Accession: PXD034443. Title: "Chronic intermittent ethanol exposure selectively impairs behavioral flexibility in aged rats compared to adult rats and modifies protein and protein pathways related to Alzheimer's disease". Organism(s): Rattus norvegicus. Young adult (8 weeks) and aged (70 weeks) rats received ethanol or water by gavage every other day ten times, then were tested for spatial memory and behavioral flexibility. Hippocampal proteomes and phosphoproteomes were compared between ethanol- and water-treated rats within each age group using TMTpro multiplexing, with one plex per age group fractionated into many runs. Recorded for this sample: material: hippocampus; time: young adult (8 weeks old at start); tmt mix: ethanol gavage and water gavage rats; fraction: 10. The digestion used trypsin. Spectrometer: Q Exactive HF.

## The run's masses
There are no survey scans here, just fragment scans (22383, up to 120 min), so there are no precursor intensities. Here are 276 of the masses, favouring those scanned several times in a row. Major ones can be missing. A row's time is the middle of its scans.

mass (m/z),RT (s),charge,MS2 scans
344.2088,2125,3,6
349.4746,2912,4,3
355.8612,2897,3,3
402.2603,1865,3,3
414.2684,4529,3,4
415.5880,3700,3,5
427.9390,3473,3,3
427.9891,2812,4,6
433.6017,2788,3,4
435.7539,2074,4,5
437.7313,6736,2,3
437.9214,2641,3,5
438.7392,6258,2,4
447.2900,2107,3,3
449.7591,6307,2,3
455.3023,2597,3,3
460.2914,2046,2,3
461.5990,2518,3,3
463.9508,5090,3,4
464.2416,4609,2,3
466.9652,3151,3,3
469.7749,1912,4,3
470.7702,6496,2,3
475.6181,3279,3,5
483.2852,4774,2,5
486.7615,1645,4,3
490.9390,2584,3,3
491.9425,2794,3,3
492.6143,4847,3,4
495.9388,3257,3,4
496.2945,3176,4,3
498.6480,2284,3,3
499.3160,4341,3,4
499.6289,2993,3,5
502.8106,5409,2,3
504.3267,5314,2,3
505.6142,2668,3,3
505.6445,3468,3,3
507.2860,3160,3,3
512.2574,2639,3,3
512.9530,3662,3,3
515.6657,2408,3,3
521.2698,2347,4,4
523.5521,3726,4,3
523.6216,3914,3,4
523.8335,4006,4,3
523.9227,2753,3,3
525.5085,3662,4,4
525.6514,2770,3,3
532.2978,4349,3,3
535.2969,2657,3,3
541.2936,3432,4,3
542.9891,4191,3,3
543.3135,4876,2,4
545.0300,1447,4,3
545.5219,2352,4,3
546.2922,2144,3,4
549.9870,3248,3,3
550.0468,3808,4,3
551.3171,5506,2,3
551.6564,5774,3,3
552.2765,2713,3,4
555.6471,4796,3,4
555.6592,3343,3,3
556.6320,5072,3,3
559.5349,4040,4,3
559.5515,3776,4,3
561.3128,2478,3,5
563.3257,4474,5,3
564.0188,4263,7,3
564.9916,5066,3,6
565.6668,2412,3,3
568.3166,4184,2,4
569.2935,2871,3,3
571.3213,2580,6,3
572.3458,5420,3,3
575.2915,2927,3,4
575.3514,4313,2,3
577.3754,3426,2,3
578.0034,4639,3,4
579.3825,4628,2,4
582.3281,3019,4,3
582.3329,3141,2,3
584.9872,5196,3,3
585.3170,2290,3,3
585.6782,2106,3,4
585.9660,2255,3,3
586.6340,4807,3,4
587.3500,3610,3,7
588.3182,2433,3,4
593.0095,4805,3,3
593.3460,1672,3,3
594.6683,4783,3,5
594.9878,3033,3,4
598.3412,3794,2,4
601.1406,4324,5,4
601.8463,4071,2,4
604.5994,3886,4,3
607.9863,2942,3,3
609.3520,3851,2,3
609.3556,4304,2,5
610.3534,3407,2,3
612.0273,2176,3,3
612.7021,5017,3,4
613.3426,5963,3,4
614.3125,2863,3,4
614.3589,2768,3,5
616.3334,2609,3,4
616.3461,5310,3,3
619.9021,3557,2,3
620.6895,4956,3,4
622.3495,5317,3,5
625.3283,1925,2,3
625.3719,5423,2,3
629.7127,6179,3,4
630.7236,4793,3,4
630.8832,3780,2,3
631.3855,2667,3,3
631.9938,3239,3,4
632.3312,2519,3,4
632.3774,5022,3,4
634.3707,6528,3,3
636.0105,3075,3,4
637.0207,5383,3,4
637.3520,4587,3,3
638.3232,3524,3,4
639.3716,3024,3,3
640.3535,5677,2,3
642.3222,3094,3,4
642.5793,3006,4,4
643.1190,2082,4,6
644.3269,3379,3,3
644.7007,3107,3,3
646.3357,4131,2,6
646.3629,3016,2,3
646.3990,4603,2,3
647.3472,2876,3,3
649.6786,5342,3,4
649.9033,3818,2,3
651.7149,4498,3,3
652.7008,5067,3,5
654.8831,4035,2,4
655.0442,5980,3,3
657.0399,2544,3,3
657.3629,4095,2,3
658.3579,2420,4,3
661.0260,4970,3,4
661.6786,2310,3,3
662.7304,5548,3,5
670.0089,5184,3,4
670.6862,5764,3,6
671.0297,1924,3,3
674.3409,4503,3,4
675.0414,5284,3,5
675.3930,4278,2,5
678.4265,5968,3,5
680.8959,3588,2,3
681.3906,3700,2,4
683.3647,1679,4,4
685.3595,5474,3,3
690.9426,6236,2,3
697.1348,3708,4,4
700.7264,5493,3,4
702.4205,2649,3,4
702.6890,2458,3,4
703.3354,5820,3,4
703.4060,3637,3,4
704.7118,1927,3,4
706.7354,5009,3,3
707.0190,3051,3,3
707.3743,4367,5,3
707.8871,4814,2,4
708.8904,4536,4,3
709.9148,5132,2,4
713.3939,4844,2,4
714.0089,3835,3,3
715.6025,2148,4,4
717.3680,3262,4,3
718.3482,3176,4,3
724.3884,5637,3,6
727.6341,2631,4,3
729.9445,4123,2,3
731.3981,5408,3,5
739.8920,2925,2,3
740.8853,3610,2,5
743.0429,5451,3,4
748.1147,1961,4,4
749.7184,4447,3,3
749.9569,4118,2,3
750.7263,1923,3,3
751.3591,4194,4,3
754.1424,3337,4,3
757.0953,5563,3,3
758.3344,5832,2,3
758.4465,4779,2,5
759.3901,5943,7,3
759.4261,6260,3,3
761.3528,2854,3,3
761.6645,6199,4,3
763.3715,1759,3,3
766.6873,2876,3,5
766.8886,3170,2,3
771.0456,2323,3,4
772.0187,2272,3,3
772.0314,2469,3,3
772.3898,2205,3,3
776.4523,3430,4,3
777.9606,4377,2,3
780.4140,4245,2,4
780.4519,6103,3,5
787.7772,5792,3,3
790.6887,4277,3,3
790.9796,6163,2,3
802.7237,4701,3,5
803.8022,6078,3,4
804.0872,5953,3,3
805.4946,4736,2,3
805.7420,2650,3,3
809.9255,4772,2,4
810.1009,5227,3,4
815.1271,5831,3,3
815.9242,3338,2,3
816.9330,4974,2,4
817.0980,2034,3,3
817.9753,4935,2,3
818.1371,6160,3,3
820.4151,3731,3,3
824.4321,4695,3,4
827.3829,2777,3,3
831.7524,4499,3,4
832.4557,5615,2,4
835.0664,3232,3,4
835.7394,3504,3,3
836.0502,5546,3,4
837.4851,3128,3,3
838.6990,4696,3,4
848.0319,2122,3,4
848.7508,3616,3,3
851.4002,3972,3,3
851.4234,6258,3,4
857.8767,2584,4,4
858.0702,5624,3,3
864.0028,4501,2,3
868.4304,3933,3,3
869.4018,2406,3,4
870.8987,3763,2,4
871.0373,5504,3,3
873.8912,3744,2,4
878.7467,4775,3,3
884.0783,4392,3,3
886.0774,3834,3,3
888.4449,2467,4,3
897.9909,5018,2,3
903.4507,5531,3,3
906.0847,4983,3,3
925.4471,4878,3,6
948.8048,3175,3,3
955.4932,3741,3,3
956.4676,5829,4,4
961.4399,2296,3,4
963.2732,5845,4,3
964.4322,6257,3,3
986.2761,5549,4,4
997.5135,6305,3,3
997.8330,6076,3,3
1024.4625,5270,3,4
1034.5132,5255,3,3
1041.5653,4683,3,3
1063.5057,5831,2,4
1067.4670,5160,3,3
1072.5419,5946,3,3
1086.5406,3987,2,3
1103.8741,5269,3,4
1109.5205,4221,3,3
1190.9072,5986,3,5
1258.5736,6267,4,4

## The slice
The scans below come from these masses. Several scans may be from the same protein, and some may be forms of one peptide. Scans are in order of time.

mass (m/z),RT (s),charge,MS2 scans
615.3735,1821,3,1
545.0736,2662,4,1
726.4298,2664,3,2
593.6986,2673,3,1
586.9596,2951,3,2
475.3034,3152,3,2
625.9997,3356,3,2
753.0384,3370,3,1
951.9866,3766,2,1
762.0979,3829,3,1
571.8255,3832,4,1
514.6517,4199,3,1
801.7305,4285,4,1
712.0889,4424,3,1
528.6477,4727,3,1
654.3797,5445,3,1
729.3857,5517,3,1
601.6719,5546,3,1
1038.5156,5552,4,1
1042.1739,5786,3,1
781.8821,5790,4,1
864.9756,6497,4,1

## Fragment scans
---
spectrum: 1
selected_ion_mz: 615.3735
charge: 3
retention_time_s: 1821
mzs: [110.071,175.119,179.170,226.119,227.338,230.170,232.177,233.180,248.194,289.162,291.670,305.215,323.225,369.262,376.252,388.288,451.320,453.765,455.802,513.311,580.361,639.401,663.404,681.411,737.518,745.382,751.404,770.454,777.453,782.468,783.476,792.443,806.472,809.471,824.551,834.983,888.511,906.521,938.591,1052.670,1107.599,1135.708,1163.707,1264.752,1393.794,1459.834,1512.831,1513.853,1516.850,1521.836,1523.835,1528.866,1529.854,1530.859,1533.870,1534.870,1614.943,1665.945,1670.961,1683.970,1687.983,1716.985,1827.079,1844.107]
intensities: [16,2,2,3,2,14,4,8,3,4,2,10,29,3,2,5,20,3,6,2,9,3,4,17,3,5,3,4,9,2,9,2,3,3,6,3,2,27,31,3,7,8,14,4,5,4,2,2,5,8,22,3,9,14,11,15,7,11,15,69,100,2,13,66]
Best hit: (+304.21)-K(+304.21)SNPQTEK(+304.21) (high)
Protein: Anoctamin (Ano4, A0A0G2K0I0)
Annotated peaks: whole tag 305.215 | b1^2 369.262 | y1 451.320 | y5^2 453.765 | y2 580.361 | y3-18 663.404 | y3 681.411 | b1 737.518 | y4-17 792.443 | y4 809.471 | b2 824.551 | y5-18 888.511 | y5 906.521 | b3 938.591 | y7 1107.599 | a5 1135.708 | b5 1163.707 | b6 1264.752 | b7 1393.794 | prec 1844.107

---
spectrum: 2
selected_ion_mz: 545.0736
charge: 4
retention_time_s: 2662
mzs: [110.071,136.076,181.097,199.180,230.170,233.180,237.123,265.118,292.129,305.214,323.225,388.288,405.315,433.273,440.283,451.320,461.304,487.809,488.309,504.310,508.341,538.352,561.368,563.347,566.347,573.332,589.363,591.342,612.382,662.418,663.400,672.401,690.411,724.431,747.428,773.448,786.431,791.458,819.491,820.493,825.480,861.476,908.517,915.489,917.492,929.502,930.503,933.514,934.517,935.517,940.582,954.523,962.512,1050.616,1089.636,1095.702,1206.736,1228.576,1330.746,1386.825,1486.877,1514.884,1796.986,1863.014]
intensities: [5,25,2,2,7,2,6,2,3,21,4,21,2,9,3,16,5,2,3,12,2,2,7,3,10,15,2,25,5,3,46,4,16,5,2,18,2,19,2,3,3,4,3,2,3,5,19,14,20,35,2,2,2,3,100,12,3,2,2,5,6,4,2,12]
Best hit: (+304.21)-QASVTYQK(+304.21)PDK(+304.21) (high)
Protein: Syndecan-3 (Sdc3, P33671)
Annotated peaks: immonium Y 136.076 | int(TY-28) 237.123 | int(TY) 265.118 | int(YQ) 292.129 | whole tag 305.214 | b1 433.273 | y1 451.320 | b2 504.310 | int(QK(+304.21)) 561.368 | a3 563.347 | y2 566.347 | b3-18 573.332 | b3 591.342 | y5^2 612.382 | a4 662.418 | y3 663.400 | b4-18 672.401 | b4 690.411 | int(YQK(+304.21)) 724.431 | b5-18 773.448 | b5 791.458 | int(TYQK(+304.21)) 825.480 | b6 954.523 | y4 1095.702 | y5-17 1206.736 | y6 1386.825 | b8 1514.884

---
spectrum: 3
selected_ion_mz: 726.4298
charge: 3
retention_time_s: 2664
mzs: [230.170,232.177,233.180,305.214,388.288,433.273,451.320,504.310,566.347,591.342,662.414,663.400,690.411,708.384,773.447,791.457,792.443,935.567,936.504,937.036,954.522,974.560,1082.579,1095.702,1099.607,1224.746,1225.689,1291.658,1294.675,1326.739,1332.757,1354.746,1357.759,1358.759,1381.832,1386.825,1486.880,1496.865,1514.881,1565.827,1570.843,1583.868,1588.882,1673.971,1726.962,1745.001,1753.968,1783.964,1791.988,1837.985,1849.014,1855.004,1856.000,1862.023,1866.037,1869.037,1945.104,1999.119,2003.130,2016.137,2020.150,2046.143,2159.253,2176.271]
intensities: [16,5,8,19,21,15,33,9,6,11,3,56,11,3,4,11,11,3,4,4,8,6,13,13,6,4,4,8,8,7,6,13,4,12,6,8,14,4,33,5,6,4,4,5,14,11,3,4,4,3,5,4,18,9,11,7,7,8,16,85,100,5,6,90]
The same neutral mass as scan 2, at another charge and at about the same time. The peaks in common include that scan's b5, b6, b8, y1, y2, y3, y4 and y6.
Best hit: (+304.21)-QASVTYQK(+304.21)PDK(+304.21) (high)
Protein: Syndecan-3 (Sdc3, P33671)
Annotated peaks: whole tag 305.214 | b1 433.273 | y1 451.320 | b2 504.310 | y2 566.347 | b3 591.342 | a4 662.414 | y3 663.400 | b4 690.411 | b5-18 773.447 | b5 791.457 | b6-18 936.504 | b6 954.522 | b7 1082.579 | y4 1095.702 | y6 1386.825 | a8 1486.880 | b8-18 1496.865 | b8 1514.881 | y9 1673.971 | b10 1726.962 | y10 1745.001

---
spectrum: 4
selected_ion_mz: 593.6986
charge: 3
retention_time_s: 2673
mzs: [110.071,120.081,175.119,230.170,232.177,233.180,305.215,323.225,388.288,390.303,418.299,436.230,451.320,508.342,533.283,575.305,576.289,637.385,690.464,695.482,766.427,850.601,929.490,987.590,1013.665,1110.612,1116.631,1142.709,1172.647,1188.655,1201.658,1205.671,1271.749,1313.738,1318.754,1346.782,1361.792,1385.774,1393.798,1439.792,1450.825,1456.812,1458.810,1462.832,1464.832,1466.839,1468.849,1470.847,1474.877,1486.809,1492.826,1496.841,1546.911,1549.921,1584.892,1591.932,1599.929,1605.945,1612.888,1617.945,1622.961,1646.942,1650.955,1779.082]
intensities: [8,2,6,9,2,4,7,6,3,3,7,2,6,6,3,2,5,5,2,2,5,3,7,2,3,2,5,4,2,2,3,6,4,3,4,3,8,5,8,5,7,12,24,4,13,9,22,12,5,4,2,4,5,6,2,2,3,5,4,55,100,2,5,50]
Best hit: (+304.21)-IK(+304.21)YEEGK(+304.21) (fairly high)
Protein: Anoctamin (Ano4, A0A0G2K0I0)
Annotated peaks: whole tag 305.215 | a1 390.303 | b1 418.299 | y1 451.320 | y2 508.342 | y3 637.385 | y4 766.427 | b2 850.601 | y5 929.490 | b3 1013.665 | b4 1142.709 | b5 1271.749 | y6 1361.792 | prec 1779.082

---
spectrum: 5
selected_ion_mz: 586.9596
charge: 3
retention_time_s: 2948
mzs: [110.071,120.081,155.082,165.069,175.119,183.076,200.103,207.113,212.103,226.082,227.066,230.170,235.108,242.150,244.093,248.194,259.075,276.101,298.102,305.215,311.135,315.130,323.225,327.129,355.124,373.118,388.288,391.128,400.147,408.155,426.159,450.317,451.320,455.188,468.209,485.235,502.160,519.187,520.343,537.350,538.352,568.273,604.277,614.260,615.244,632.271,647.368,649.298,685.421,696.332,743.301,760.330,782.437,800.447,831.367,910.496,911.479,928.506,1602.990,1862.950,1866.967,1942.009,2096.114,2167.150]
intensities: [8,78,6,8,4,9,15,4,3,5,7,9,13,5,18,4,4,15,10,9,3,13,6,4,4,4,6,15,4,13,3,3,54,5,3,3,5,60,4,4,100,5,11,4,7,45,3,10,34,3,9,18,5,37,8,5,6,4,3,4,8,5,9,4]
Best hit: M(+15.99)QDQLQAQDFSK(+304.21) (high)
Protein: EH domain-containing protein 3 (Ehd3, Q8R491)
Annotated peaks: immonium F 120.081 | int(QA) 200.103 | int(FS-28) 207.113 | b2-64 212.103 | int(FS) 235.108 | int(QL) 242.150 | int(QD) 244.093 | b2-17 259.075 | b2 276.101 | whole tag 305.215 | int(AQD) 315.130 | b3-64 327.129 | b3-18 373.118 | b3 391.128 | y1 451.320 | b4-64 455.188 | int(QDQL) 485.235 | b4-17 502.160 | b4 519.187 | y2-18 520.343 | y2 538.352 | b5-64 568.273 | a5 604.277 | b5-18 614.260 | b5-17 615.244 | b5 632.271 | y3 685.421 | b6-64 696.332 | b6-17 743.301 | b6 760.330 | y4-18 782.437 | y4 800.447 | b7 831.367 | y5-18 910.496 | y5-17 911.479 | y5 928.506

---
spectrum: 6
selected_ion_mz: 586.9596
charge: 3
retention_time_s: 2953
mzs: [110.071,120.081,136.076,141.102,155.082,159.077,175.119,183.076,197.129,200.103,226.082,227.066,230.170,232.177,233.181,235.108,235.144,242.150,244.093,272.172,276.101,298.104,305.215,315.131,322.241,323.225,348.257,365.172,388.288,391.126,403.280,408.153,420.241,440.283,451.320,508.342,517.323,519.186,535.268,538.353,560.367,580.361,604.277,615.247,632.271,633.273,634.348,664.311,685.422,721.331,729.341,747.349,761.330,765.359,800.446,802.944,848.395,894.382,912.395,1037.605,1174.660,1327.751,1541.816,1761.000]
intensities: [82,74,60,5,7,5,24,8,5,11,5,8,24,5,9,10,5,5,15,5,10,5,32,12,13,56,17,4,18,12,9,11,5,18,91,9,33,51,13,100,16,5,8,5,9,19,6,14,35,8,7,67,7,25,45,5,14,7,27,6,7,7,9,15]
The same precursor as scan 5 and at about the same time. Recurring here: scan 5's b2, b3, b4, b5, y1, y2, y3 and y4.
Best hit: M(+15.99)QDQLQAQDFSK(+304.21) (high)
Protein: EH domain-containing protein 3 (Ehd3, Q8R491)
Annotated peaks: immonium F 120.081 | b2 276.101 | whole tag 305.215 | int(AQD) 315.131 | b3 391.126 | y1 451.320 | b4 519.186 | y2 538.353 | a5 604.277 | b5-17 615.247 | b5 632.271 | y3 685.422 | y4 800.446

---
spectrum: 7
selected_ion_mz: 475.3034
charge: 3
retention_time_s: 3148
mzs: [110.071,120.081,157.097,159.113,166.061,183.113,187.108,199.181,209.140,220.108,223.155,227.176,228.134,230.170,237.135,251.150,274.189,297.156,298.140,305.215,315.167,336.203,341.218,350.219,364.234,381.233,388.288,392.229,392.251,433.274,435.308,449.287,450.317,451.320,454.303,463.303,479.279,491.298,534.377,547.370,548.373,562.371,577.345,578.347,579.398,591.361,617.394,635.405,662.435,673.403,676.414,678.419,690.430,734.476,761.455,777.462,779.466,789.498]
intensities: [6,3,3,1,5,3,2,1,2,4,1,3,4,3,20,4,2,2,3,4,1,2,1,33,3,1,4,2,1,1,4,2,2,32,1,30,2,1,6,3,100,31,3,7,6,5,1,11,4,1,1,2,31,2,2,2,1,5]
Best hit: VHLIVQVSPK(+304.21) (high)
Protein: Neurotrimin (Ntm, Q62718)
Annotated peaks: immonium H 110.071 | int(VS-28) 159.113 | int(VS) 187.108 | int(LI-28) 199.181 | a2 209.140 | int(HL-28) 223.155 | int(LI) 227.176 | int(VQ) 228.134 | b2 237.135 | int(HL) 251.150 | int(QVS-18) 297.156 | whole tag 305.215 | int(QVS) 315.167 | int(IVQ) 341.218 | b3 350.219 | int(HLI) 364.234 | a4 435.308 | y1 451.320 | int(LIVQ) 454.303 | b4 463.303 | a5 534.377 | y2 548.373 | b5 562.371 | y3-18 617.394 | y3 635.405 | a6 662.435 | b6-17 673.403 | b6 690.430 | y4 734.476 | b7 789.498

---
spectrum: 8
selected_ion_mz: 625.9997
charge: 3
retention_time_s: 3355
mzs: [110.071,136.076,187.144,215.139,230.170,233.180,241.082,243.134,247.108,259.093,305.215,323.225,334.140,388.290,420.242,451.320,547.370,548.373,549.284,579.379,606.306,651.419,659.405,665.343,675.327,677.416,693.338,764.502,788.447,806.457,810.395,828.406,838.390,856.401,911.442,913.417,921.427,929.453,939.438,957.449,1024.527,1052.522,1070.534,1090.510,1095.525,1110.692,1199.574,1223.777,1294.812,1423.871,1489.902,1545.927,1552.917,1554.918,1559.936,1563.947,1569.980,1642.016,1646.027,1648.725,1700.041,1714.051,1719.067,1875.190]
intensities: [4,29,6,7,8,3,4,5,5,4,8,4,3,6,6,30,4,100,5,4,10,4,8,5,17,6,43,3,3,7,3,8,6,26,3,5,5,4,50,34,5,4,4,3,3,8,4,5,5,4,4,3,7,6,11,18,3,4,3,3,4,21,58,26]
Best hit: (+304.21)-DEGSYTLEEPK(+304.21) (high)
Protein: Syndecan-3 (Sdc3, P33671)
Annotated peaks: immonium Y 136.076 | int(TL-28) 187.144 | int(TL) 215.139 | int(EE-18) 241.082 | int(LE) 243.134 | int(EE) 259.093 | whole tag 305.215 | b1 420.242 | y1 451.320 | y2 548.373 | b2 549.284 | b3 606.306 | y3-18 659.405 | a4 665.343 | b4-18 675.327 | y3 677.416 | b4 693.338 | y4-18 788.447 | y4 806.457 | a5 828.406 | b5-18 838.390 | b5 856.401 | a6 929.453 | b6-18 939.438 | b6 957.449 | b7-18 1052.522 | b7 1070.534 | b8 1199.574

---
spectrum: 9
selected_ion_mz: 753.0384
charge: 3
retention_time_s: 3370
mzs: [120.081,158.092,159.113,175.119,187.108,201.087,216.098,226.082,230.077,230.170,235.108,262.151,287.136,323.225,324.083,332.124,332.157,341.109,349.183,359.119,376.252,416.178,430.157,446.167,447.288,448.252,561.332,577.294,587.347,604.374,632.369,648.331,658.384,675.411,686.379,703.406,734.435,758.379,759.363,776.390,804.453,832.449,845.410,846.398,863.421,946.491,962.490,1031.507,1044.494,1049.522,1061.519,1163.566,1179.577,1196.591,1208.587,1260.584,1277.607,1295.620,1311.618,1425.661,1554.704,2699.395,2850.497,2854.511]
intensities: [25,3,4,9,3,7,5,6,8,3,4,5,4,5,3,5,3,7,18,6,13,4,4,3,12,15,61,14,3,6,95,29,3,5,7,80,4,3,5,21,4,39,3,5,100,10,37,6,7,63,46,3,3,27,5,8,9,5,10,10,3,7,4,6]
Best hit: (+304.21)-AANAAENDFSVSQAEVSSR (high)
Protein: ATP-binding cassette sub-family F member 1 (Abcf1, Q6MG08)
Annotated peaks: immonium F 120.081 | y1-17 158.092 | int(SV-28) 159.113 | y1 175.119 | int(SV) 187.108 | int(AE) 201.087 | int(SQ) 216.098 | int(ND) 230.077 | int(FS) 235.108 | y2 262.151 | int(SQA) 287.136 | y3-17 332.157 | int(END-18) 341.109 | y3 349.183 | int(END) 359.119 | b1 376.252 | int(SQAE) 416.178 | int(AEND) 430.157 | b2 447.288 | y4 448.252 | b3 561.332 | y5 577.294 | a4 604.374 | b4 632.369 | y6 648.331 | a5 675.411 | b5-17 686.379 | b5 703.406 | y7-18 758.379 | y7-17 759.363 | y7 776.390 | a6 804.453 | b6 832.449 | y8-18 845.410 | y8-17 846.398 | y8 863.421 | b7 946.491 | y9 962.490 | y10-18 1031.507 | b8-17 1044.494 | y10 1049.522 | b8 1061.519 | y11 1196.591 | b9 1208.587 | b10-18 1277.607 | b10 1295.620 | y12 1311.618 | y13 1425.661 | y14 1554.704

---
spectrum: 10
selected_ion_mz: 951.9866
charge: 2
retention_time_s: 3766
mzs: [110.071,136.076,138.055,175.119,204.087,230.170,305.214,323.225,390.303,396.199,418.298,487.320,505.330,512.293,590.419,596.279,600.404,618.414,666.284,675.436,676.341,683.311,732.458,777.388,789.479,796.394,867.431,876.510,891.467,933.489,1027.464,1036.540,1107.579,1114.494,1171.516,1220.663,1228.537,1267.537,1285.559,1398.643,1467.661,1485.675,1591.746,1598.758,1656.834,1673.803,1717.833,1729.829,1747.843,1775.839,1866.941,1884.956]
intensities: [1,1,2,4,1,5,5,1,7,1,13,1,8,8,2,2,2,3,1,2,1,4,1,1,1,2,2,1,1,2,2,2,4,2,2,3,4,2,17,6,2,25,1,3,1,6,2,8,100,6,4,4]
Best hit: (+304.21)-ISIGGGSC(+57.02)AISGGYGSR (high)
Protein: Keratin, type II cytoskeletal 6A (KRT6A, P02538, Homo sapiens) (or a close relative), a common contaminant
Annotated peaks: immonium Y 136.076 | y1 175.119 | whole tag 305.214 | a1 390.303 | b1 418.298 | b2-18 487.320 | b2 505.330 | a3 590.419 | y6 596.279 | b3-18 600.404 | b3 618.414 | y7-17 666.284 | b4 675.436 | y7 683.311 | b5 732.458 | b6 789.479 | y8 796.394 | y9 867.431 | b7 876.510 | y10 1027.464 | b8 1036.540 | b9 1107.579 | y11 1114.494 | y12 1171.516 | b10 1220.663 | y13 1228.537 | y14-18 1267.537 | y14 1285.559 | y15 1398.643 | y16-18 1467.661 | y16 1485.675

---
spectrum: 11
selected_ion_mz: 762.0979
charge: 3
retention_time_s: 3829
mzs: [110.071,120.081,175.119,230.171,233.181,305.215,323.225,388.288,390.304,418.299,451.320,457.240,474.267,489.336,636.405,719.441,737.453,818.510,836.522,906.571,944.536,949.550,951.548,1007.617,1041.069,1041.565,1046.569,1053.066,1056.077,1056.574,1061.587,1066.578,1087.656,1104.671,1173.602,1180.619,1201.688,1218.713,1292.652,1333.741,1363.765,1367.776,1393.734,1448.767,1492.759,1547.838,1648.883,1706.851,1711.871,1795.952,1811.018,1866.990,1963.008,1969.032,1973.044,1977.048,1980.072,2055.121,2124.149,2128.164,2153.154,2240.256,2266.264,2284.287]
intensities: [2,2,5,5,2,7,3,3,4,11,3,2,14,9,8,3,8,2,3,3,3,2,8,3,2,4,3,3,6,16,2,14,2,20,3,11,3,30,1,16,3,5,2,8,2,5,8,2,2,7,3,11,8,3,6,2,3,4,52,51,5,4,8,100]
Best hit: (+304.21)-LAFTVDDNPTK(+304.21)PTTR (high)
Protein: WW domain-containing oxidoreductase (AABR07043897.1, A0ABK0L3D1)
Annotated peaks: immonium F 120.081 | y1 175.119 | whole tag 305.215 | a1 390.304 | b1 418.299 | y4-17 457.240 | y4 474.267 | b2 489.336 | b3 636.405 | b4-18 719.441 | b4 737.453 | b5-18 818.510 | b5 836.522 | y5 906.571 | b6 951.548 | y6 1007.617 | b7 1066.578 | y7 1104.671 | b8 1180.619 | y8-17 1201.688 | y8 1218.713 | y9 1333.741 | y10 1448.767 | y11 1547.838 | y12 1648.883 | y13 1795.952 | b11 1811.018 | y14 1866.990 | prec 2284.287

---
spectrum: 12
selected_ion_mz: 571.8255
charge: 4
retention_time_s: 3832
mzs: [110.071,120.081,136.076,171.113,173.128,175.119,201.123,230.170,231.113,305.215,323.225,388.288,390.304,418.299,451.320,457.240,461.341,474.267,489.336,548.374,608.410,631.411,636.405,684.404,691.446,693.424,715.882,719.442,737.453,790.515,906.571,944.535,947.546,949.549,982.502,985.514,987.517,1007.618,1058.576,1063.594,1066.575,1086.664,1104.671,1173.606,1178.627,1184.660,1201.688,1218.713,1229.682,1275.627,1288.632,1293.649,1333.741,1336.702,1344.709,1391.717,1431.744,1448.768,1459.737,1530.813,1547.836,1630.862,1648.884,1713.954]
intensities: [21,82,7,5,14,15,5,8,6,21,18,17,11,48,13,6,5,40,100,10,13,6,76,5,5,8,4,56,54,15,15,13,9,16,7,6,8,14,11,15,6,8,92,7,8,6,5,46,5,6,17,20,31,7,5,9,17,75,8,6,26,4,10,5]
Same neutral mass as scan 11, in a different charge state and at about the same time. The peaks in common include scan 11's y5, y6, y7, y8, y9, y10, y11 and y12.
Best hit: (+304.21)-LAFTVDDNPTK(+304.21)PTTR (high)
Protein: WW domain-containing oxidoreductase (AABR07043897.1, A0ABK0L3D1)
Annotated peaks: immonium F 120.081 | int(TV-28) 173.128 | y1 175.119 | int(TV) 201.123 | whole tag 305.215 | a1 390.304 | b1 418.299 | y4-17 457.240 | a2 461.341 | y4 474.267 | b2 489.336 | a3 608.410 | int(PTK(+304.21)) 631.411 | b3 636.405 | y10-18^2 715.882 | b4-18 719.442 | b4 737.453 | y5 906.571 | y6 1007.618 | b7 1066.575 | y7-18 1086.664 | y7 1104.671 | y8-17 1201.688 | y8 1218.713 | y9 1333.741 | y10-17 1431.744 | y10 1448.768 | y11-17 1530.813 | y11 1547.836 | y12-18 1630.862 | y12 1648.884

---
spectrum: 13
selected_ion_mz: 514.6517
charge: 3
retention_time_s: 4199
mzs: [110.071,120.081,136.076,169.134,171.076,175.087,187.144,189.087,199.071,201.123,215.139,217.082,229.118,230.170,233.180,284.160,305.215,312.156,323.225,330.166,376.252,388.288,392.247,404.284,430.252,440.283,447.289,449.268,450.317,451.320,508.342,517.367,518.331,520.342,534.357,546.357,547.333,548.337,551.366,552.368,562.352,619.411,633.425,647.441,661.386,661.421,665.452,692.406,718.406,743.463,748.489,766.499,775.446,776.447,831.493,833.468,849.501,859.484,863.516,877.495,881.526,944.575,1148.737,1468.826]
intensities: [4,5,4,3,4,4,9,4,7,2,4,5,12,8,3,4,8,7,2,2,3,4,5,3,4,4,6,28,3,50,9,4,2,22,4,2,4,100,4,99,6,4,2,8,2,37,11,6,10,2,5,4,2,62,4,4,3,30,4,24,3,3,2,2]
Best hit: (+304.21)-SGVLDTLTK(+304.21) (high)
Protein: RCG31143 (Mycbp, A6IS38)
Annotated peaks: int(TL-28) 187.144 | int(DT-28) 189.087 | int(DT-18) 199.071 | int(LD-28) 201.123 | int(TL) 215.139 | int(DT) 217.082 | int(LD) 229.118 | whole tag 305.215 | int(LDT-18) 312.156 | int(LDT) 330.166 | b1 392.247 | b2 449.268 | y1 451.320 | a3 520.342 | y2-18 534.357 | b3 548.337 | y2 552.368 | a4 633.425 | y3-18 647.441 | b4 661.421 | y3 665.452 | y4-18 748.489 | y4 766.499 | b5 776.447 | a6 849.501 | b6-18 859.484 | y5-18 863.516 | b6 877.495 | y5 881.526

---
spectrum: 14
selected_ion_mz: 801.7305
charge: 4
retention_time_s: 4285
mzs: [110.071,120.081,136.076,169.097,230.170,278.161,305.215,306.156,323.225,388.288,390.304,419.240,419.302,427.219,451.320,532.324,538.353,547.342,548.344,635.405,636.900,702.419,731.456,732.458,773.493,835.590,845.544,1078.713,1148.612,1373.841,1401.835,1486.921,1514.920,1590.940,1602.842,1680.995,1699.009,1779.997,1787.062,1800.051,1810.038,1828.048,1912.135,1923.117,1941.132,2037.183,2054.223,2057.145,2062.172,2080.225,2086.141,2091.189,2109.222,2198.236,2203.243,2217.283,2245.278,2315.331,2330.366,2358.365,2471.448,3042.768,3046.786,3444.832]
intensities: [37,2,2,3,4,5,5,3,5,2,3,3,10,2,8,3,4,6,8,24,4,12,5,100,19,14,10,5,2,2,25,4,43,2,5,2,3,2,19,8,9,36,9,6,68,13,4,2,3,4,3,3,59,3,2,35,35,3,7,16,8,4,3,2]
Best hit: (+304.21)-VK(+304.21)LEGHELPSELPAHLLPPSK(+304.21) (high)
Protein: EH domain-containing protein 3 (Ehd3, Q8R491)
Annotated peaks: immonium H 110.071 | int(PA) 169.097 | whole tag 305.215 | int(PAH) 306.156 | int(LPAH) 419.240 | int(ELPS) 427.219 | y1 451.320 | int(PAHLL) 532.324 | y2 538.353 | y7^2 548.344 | y3 635.405 | b6^2 636.900 | y4 732.458 | y5 845.544 | b4 1078.713 | a7 1373.841 | b7 1401.835 | a8 1486.921 | b8 1514.920 | b10-18 1680.995 | b10 1699.009 | a11 1800.051 | b11-18 1810.038 | b11 1828.048 | b12-18 1923.117 | b12 1941.132 | b14 2109.222

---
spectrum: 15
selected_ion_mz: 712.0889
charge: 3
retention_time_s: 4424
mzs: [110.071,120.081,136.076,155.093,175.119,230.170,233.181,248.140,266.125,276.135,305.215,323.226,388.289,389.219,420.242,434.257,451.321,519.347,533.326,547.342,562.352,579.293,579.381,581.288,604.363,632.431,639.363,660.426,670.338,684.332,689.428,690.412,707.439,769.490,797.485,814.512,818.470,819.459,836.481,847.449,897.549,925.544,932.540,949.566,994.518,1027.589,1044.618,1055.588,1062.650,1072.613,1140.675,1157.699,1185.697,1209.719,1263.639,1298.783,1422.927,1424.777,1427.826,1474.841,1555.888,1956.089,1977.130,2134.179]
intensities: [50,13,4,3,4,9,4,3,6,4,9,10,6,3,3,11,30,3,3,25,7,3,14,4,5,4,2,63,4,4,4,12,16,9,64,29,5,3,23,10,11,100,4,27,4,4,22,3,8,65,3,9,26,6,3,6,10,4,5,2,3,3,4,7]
Best hit: (+304.21)-EIIHQFILEQQK(+304.21) (high)
Protein: Serine/threonine-protein kinase NLK (Nlk, D3ZSZ3)
Annotated peaks: immonium H 110.071 | immonium F 120.081 | int(QF-28) 248.140 | int(HQ) 266.125 | int(QF) 276.135 | whole tag 305.215 | int(QFI) 389.219 | b1 434.257 | y1 451.321 | a2 519.347 | b2 547.342 | y2-17 562.352 | y2 579.381 | a3 632.431 | b3 660.426 | y3-18 689.428 | y3-17 690.412 | y3 707.439 | a4 769.490 | b4 797.485 | y4-18 818.470 | y4-17 819.459 | y4 836.481 | a5 897.549 | b5 925.544 | y5-17 932.540 | y5 949.566 | a6 1044.618 | b6-17 1055.588 | y6 1062.650 | b6 1072.613 | a7 1157.699 | b7 1185.697 | y7 1209.719 | b8 1298.783 | b9 1427.826 | y9 1474.841 | b10 1555.888

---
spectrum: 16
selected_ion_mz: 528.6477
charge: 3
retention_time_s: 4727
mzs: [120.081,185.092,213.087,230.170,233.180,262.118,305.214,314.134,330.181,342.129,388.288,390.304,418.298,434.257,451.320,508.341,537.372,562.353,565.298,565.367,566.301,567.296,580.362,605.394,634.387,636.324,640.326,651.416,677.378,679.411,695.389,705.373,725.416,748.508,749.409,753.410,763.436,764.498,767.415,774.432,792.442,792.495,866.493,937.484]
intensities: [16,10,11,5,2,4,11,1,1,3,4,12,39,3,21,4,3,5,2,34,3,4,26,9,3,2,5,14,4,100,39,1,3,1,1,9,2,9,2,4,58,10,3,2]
Best hit: (+304.21)-IFNIPDEK(+304.21) (high)
Protein: Ubiquitin carboxyl-terminal hydrolase 15 (Usp15, Q9R085)
Annotated peaks: immonium F 120.081 | int(PD-28) 185.092 | int(PD) 213.087 | int(FN) 262.118 | whole tag 305.214 | int(PDE) 342.129 | a1 390.304 | b1 418.298 | y1 451.320 | a2 537.372 | y2-18 562.353 | b2 565.367 | y2 580.362 | a3 651.416 | y3-18 677.378 | b3 679.411 | y3 695.389 | a4 764.498 | y4-18 774.432 | y4 792.442 | b4 792.495

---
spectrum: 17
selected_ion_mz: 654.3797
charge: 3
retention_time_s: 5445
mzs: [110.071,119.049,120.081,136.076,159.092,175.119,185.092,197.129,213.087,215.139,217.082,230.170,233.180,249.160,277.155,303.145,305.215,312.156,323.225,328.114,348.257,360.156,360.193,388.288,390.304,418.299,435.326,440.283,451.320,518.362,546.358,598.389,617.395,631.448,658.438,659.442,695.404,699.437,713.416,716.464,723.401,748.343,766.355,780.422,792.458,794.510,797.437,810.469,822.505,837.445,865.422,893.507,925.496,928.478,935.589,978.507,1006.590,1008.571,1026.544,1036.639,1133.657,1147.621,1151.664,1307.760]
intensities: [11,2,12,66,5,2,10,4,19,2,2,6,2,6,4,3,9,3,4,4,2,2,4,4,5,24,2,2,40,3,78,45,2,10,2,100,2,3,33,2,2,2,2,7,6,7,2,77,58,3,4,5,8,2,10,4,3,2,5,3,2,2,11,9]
Best hit: (+304.21)-IQIYLTDPDFK(+304.21) (high)
Protein: E3 ubiquitin-protein ligase TTC3 (Ttc3, D3ZSP7)
Annotated peaks: immonium F 120.081 | immonium Y 136.076 | int(DP-28) 185.092 | int(LT-18) 197.129 | int(DP) 213.087 | int(LT) 215.139 | int(TD) 217.082 | int(IY-28) 249.160 | int(IY) 277.155 | whole tag 305.215 | int(DPD) 328.114 | int(PDF) 360.156 | a1 390.304 | b1 418.299 | y1 451.320 | a2 518.362 | b2 546.358 | y2 598.389 | a3 631.448 | b3 659.442 | y3-18 695.404 | y3 713.416 | y4-18 792.458 | a4 794.510 | y4 810.469 | b4 822.505 | y5 925.496 | b5 935.589 | y6 1026.544 | b6 1036.639 | b7-18 1133.657 | b7 1151.664
Probable co-eluting peptide: (+304.21)-DDGSSVIWVTFK(+304.21) (3+), giving y3 699.437 | b5 766.355 | b6 865.422 | b7 978.507

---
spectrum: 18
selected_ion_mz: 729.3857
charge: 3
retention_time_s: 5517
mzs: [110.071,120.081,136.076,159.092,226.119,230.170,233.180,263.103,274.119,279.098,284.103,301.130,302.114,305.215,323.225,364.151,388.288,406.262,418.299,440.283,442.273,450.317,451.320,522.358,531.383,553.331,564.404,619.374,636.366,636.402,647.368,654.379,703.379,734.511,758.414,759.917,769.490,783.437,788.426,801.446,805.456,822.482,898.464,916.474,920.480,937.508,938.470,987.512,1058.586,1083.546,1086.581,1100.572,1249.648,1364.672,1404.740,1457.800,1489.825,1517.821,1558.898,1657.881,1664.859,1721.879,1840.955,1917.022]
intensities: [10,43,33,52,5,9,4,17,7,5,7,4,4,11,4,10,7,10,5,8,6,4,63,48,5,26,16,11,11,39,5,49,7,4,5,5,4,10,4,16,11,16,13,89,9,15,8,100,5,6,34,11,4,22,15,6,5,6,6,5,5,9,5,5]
Best hit: (+304.21)-TFTFDAVYDWNAK(+304.21) (high)
Protein: Kinesin-like protein (Kif3b, A0ABK0LAF7)
Annotated peaks: immonium F 120.081 | immonium Y 136.076 | immonium W 159.092 | int(FD) 263.103 | int(DW-28) 274.119 | int(YD) 279.098 | int(WN) 301.130 | int(DW) 302.114 | whole tag 305.215 | int(TFD) 364.151 | b1 406.262 | y1 451.320 | y2 522.358 | b2 553.331 | y3-17 619.374 | b3-18 636.366 | y3 636.402 | b3 654.379 | b4-18 783.437 | b4 801.446 | y4-17 805.456 | y4 822.482 | b5-18 898.464 | b5 916.474 | y5-17 920.480 | y5 937.508 | b6 987.512 | a7 1058.586 | y6-17 1083.546 | b7 1086.581 | y6 1100.572 | b8 1249.648 | b9 1364.672

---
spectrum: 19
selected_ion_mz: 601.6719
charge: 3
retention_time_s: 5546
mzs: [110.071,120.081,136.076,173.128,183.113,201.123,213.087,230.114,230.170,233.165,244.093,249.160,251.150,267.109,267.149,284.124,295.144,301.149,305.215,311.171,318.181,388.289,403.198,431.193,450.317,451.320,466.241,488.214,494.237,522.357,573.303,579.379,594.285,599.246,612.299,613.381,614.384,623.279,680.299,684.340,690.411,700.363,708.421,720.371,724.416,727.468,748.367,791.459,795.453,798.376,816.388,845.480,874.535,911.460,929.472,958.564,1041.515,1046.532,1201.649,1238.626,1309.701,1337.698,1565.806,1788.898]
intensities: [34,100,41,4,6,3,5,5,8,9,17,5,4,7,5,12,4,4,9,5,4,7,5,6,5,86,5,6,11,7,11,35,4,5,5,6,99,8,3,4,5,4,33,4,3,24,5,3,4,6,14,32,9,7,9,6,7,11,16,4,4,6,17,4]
Best hit: VTQPDAFGLFLYK(+304.21) (high)
Protein: Ras and Rab interactor 1 (Rin1, P97680)
Annotated peaks: immonium F 120.081 | immonium Y 136.076 | a2 173.128 | b2-18 183.113 | b2 201.123 | int(PD) 213.087 | int(TQ) 230.114 | int(PDA) 284.124 | whole tag 305.215 | b3-18 311.171 | int(FGL) 318.181 | int(PDAF) 431.193 | y1 451.320 | int(PDAFG) 488.214 | b6-18 594.285 | b6 612.299 | y2 614.384 | y3 727.468 | b8-18 798.376 | b8 816.388 | y4 874.535 | b9-18 911.460 | b9 929.472

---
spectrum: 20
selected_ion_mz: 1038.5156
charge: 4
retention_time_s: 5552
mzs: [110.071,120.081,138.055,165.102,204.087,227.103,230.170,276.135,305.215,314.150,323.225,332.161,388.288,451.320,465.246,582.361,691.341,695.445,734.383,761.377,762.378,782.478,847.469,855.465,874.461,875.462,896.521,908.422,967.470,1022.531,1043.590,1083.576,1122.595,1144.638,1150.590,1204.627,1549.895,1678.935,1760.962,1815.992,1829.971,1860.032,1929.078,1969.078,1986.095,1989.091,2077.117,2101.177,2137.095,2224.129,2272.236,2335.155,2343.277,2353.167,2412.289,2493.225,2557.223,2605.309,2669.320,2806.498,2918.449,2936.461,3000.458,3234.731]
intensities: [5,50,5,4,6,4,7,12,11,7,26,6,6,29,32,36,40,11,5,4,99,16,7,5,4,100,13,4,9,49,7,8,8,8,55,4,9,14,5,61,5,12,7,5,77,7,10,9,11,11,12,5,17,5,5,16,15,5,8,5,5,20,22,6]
Best hit: no reliable match

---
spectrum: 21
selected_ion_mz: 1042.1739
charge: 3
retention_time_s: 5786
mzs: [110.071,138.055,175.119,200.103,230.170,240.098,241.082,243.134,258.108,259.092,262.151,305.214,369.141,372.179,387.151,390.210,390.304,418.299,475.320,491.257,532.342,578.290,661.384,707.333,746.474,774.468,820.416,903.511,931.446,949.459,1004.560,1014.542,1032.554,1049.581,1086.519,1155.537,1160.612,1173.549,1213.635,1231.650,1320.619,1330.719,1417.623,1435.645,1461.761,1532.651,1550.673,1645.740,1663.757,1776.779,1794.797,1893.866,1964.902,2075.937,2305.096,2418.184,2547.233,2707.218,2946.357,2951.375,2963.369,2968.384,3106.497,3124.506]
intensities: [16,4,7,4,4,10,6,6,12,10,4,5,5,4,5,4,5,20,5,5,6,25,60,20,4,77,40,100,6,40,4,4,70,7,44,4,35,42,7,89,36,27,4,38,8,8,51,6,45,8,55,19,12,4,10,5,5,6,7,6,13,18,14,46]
Best hit: (+304.21)-IGGELEEQAVMLDDFSHELESTQSR (high)
Protein: Syntaxin-6 (Stx6, Q63635)
Annotated peaks: immonium H 110.071 | y1 175.119 | int(QA) 200.103 | int(EQ-18) 240.098 | int(EE-18) 241.082 | int(EL) 243.134 | int(EQ) 258.108 | int(EE) 259.092 | y2 262.151 | whole tag 305.214 | int(EEQ-18) 369.141 | int(ELE) 372.179 | int(EEQ) 387.151 | y3 390.210 | a1 390.304 | b1 418.299 | b2 475.320 | y4 491.257 | b3 532.342 | y5 578.290 | b4 661.384 | y6 707.333 | a5 746.474 | b5 774.468 | y7 820.416 | b6 903.511 | y8-18 931.446 | y8 949.459 | a7 1004.560 | b7-18 1014.542 | b7 1032.554 | y9 1086.519 | y10-18 1155.537 | b8 1160.612 | y10 1173.549 | b9-18 1213.635 | b9 1231.650 | y11 1320.619 | b10 1330.719 | y12-18 1417.623 | y12 1435.645 | b11 1461.761 | y13-18 1532.651 | y13 1550.673 | y14-18 1645.740 | y14 1663.757 | y15-18 1776.779 | y15 1794.797 | y16 1893.866 | y17 1964.902 | y18-17 2075.937 | b18 2305.096 | b19 2418.184 | b20 2547.233 | y24 2707.218 | prec 3124.506

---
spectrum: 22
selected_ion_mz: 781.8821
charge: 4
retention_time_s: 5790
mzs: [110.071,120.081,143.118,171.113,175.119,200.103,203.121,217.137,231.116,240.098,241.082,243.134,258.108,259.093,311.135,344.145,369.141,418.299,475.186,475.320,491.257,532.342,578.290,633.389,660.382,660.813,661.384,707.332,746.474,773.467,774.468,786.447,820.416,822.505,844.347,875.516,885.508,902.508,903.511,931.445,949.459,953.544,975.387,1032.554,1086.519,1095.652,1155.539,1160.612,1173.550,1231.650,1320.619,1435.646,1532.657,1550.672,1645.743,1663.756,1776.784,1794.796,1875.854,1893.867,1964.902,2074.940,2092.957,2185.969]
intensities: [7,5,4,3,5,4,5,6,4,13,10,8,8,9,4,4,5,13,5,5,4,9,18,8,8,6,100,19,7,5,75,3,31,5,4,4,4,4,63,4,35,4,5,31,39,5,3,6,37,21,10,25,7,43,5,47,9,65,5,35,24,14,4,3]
The same neutral mass as scan 21, at another charge and at about the same time. Shared peaks include that scan's y10, y11, y12, y13, y14, y15, y16 and y17.
Best hit: (+304.21)-IGGELEEQAVMLDDFSHELESTQSR (high)
Protein: Syntaxin-6 (Stx6, Q63635)
Annotated peaks: immonium H 110.071 | immonium F 120.081 | int(AV-28) 143.118 | int(AV) 171.113 | y1 175.119 | int(QA) 200.103 | int(VM-28) 203.121 | int(VM) 231.116 | int(EQ-18) 240.098 | int(EE-18) 241.082 | int(EL) 243.134 | int(EQ) 258.108 | int(EE) 259.093 | int(LDD) 344.145 | b1 418.299 | int(MLDD) 475.186 | b2 475.320 | y4 491.257 | b3 532.342 | y5 578.290 | a4 633.389 | y11^2 660.813 | b4 661.384 | y6 707.332 | a5 746.474 | b5 774.468 | y7 820.416 | a6 875.516 | b6-18 885.508 | b6 903.511 | y8-18 931.445 | y8 949.459 | b7 1032.554 | y9 1086.519 | y10-18 1155.539 | b8 1160.612 | y10 1173.550 | b9 1231.650 | y11 1320.619 | y12 1435.646 | y13-18 1532.657 | y13 1550.672 | y14-18 1645.743 | y14 1663.756 | y15-18 1776.784 | y15 1794.796 | y16-18 1875.854 | y16 1893.867 | y17 1964.902 | y18-18 2074.940 | y18 2092.957

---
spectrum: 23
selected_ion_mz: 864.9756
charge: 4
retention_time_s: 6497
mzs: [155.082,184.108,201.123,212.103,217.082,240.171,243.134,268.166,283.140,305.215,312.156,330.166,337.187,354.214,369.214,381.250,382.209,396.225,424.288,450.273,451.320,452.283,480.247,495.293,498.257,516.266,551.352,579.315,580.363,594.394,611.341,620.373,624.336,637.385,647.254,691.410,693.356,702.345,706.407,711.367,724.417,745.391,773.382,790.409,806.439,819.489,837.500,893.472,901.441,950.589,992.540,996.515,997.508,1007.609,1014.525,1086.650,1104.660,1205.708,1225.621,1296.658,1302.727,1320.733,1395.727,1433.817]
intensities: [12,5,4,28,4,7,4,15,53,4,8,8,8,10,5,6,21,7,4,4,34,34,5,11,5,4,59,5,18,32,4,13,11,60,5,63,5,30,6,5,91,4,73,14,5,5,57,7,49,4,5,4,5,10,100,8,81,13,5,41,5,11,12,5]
Best hit: (+304.21)-FVC(+47.98)AQLPNAVLESISVIDTPGILSGEK(+304.21) (fairly high)
Protein: EH domain-containing protein 3 (Ehd3, Q8R491)
Annotated peaks: int(PG) 155.082 | int(PN-28) 184.108 | int(SI) 201.123 | int(PN) 212.103 | int(ES) 217.082 | int(LE) 243.134 | int(PGI) 268.166 | int(PNA) 283.140 | whole tag 305.215 | int(LES-18) 312.156 | int(LES) 330.166 | int(TPGI) 369.214 | int(PGIL) 381.250 | int(PNAV) 382.209 | int(LPNA) 396.225 | a1 424.288 | y1 451.320 | b1 452.283 | int(PNAVL) 495.293 | b2 551.352 | y2 580.363 | int(PNAVLE) 624.336 | y3 637.385 | b3 702.345 | y4-18 706.407 | y4 724.417 | a4 745.391 | b4 773.382 | y5-18 819.489 | y5 837.500 | b5 901.441 | y6 950.589 | b6-18 996.515 | y7 1007.609 | b6 1014.525 | y8-18 1086.650 | y8 1104.660 | y9 1205.708 | b8 1225.621 | b9 1296.658 | y10-18 1302.727 | y10 1320.733 | b10 1395.727 | y11 1433.817

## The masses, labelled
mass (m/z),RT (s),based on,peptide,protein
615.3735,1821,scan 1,(+304.21)-K(+304.21)SNPQTEK(+304.21),Ano4
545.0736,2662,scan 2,(+304.21)-QASVTYQK(+304.21)PDK(+304.21),Sdc3
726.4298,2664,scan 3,(+304.21)-QASVTYQK(+304.21)PDK(+304.21),Sdc3
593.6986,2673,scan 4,(+304.21)-IK(+304.21)YEEGK(+304.21),Ano4
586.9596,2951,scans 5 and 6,M(+15.99)QDQLQAQDFSK(+304.21),Ehd3
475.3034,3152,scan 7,VHLIVQVSPK(+304.21),Ntm
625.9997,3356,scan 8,(+304.21)-DEGSYTLEEPK(+304.21),Sdc3
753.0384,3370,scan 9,(+304.21)-AANAAENDFSVSQAEVSSR,Abcf1
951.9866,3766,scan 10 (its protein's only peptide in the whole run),(+304.21)-ISIGGGSC(+57.02)AISGGYGSR,"KRT6A of Homo sapiens (or a close relative), a contaminant (rests on one peptide)"
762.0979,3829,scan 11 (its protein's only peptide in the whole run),(+304.21)-LAFTVDDNPTK(+304.21)PTTR,WW domain-containing oxidoreductase (A0ABK0L3D1) (rests on one peptide)
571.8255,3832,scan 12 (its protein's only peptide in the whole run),(+304.21)-LAFTVDDNPTK(+304.21)PTTR,WW domain-containing oxidoreductase (A0ABK0L3D1) (rests on one peptide)
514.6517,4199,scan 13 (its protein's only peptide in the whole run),(+304.21)-SGVLDTLTK(+304.21),Mycbp (rests on one peptide)
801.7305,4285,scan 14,(+304.21)-VK(+304.21)LEGHELPSELPAHLLPPSK(+304.21),Ehd3
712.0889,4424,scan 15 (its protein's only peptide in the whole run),(+304.21)-EIIHQFILEQQK(+304.21),Nlk (rests on one peptide)
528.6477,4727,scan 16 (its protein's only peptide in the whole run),(+304.21)-IFNIPDEK(+304.21),Usp15 (rests on one peptide)
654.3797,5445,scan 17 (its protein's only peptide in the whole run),(+304.21)-IQIYLTDPDFK(+304.21),Ttc3 (rests on one peptide)
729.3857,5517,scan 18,(+304.21)-TFTFDAVYDWNAK(+304.21),Kif3b
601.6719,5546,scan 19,VTQPDAFGLFLYK(+304.21),Rin1
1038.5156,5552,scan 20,unknown,-
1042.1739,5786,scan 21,(+304.21)-IGGELEEQAVMLDDFSHELESTQSR,Stx6
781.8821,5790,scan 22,(+304.21)-IGGELEEQAVMLDDFSHELESTQSR,Stx6
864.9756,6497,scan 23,(+304.21)-FVC(+47.98)AQLPNAVLESISVIDTPGILSGEK(+304.21),Ehd3

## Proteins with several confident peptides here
- Scans 1 and 4: 2 peptides of Anoctamin (Ano4, A0A0G2K0I0). These scans cover residues 326-333 and 470-476 of its 1154 residues.
- Scans 2, 3 and 8: 2 peptides of Syndecan-3 (Sdc3, P33671). These scans cover residues 415-436 of its 442 residues.
- Scans 5, 6, 14 and 23: 3 peptides of EH domain-containing protein 3 (Ehd3, Q8R491). These scans cover residues 136-162, 359-370 and 510-530 of its 535 residues.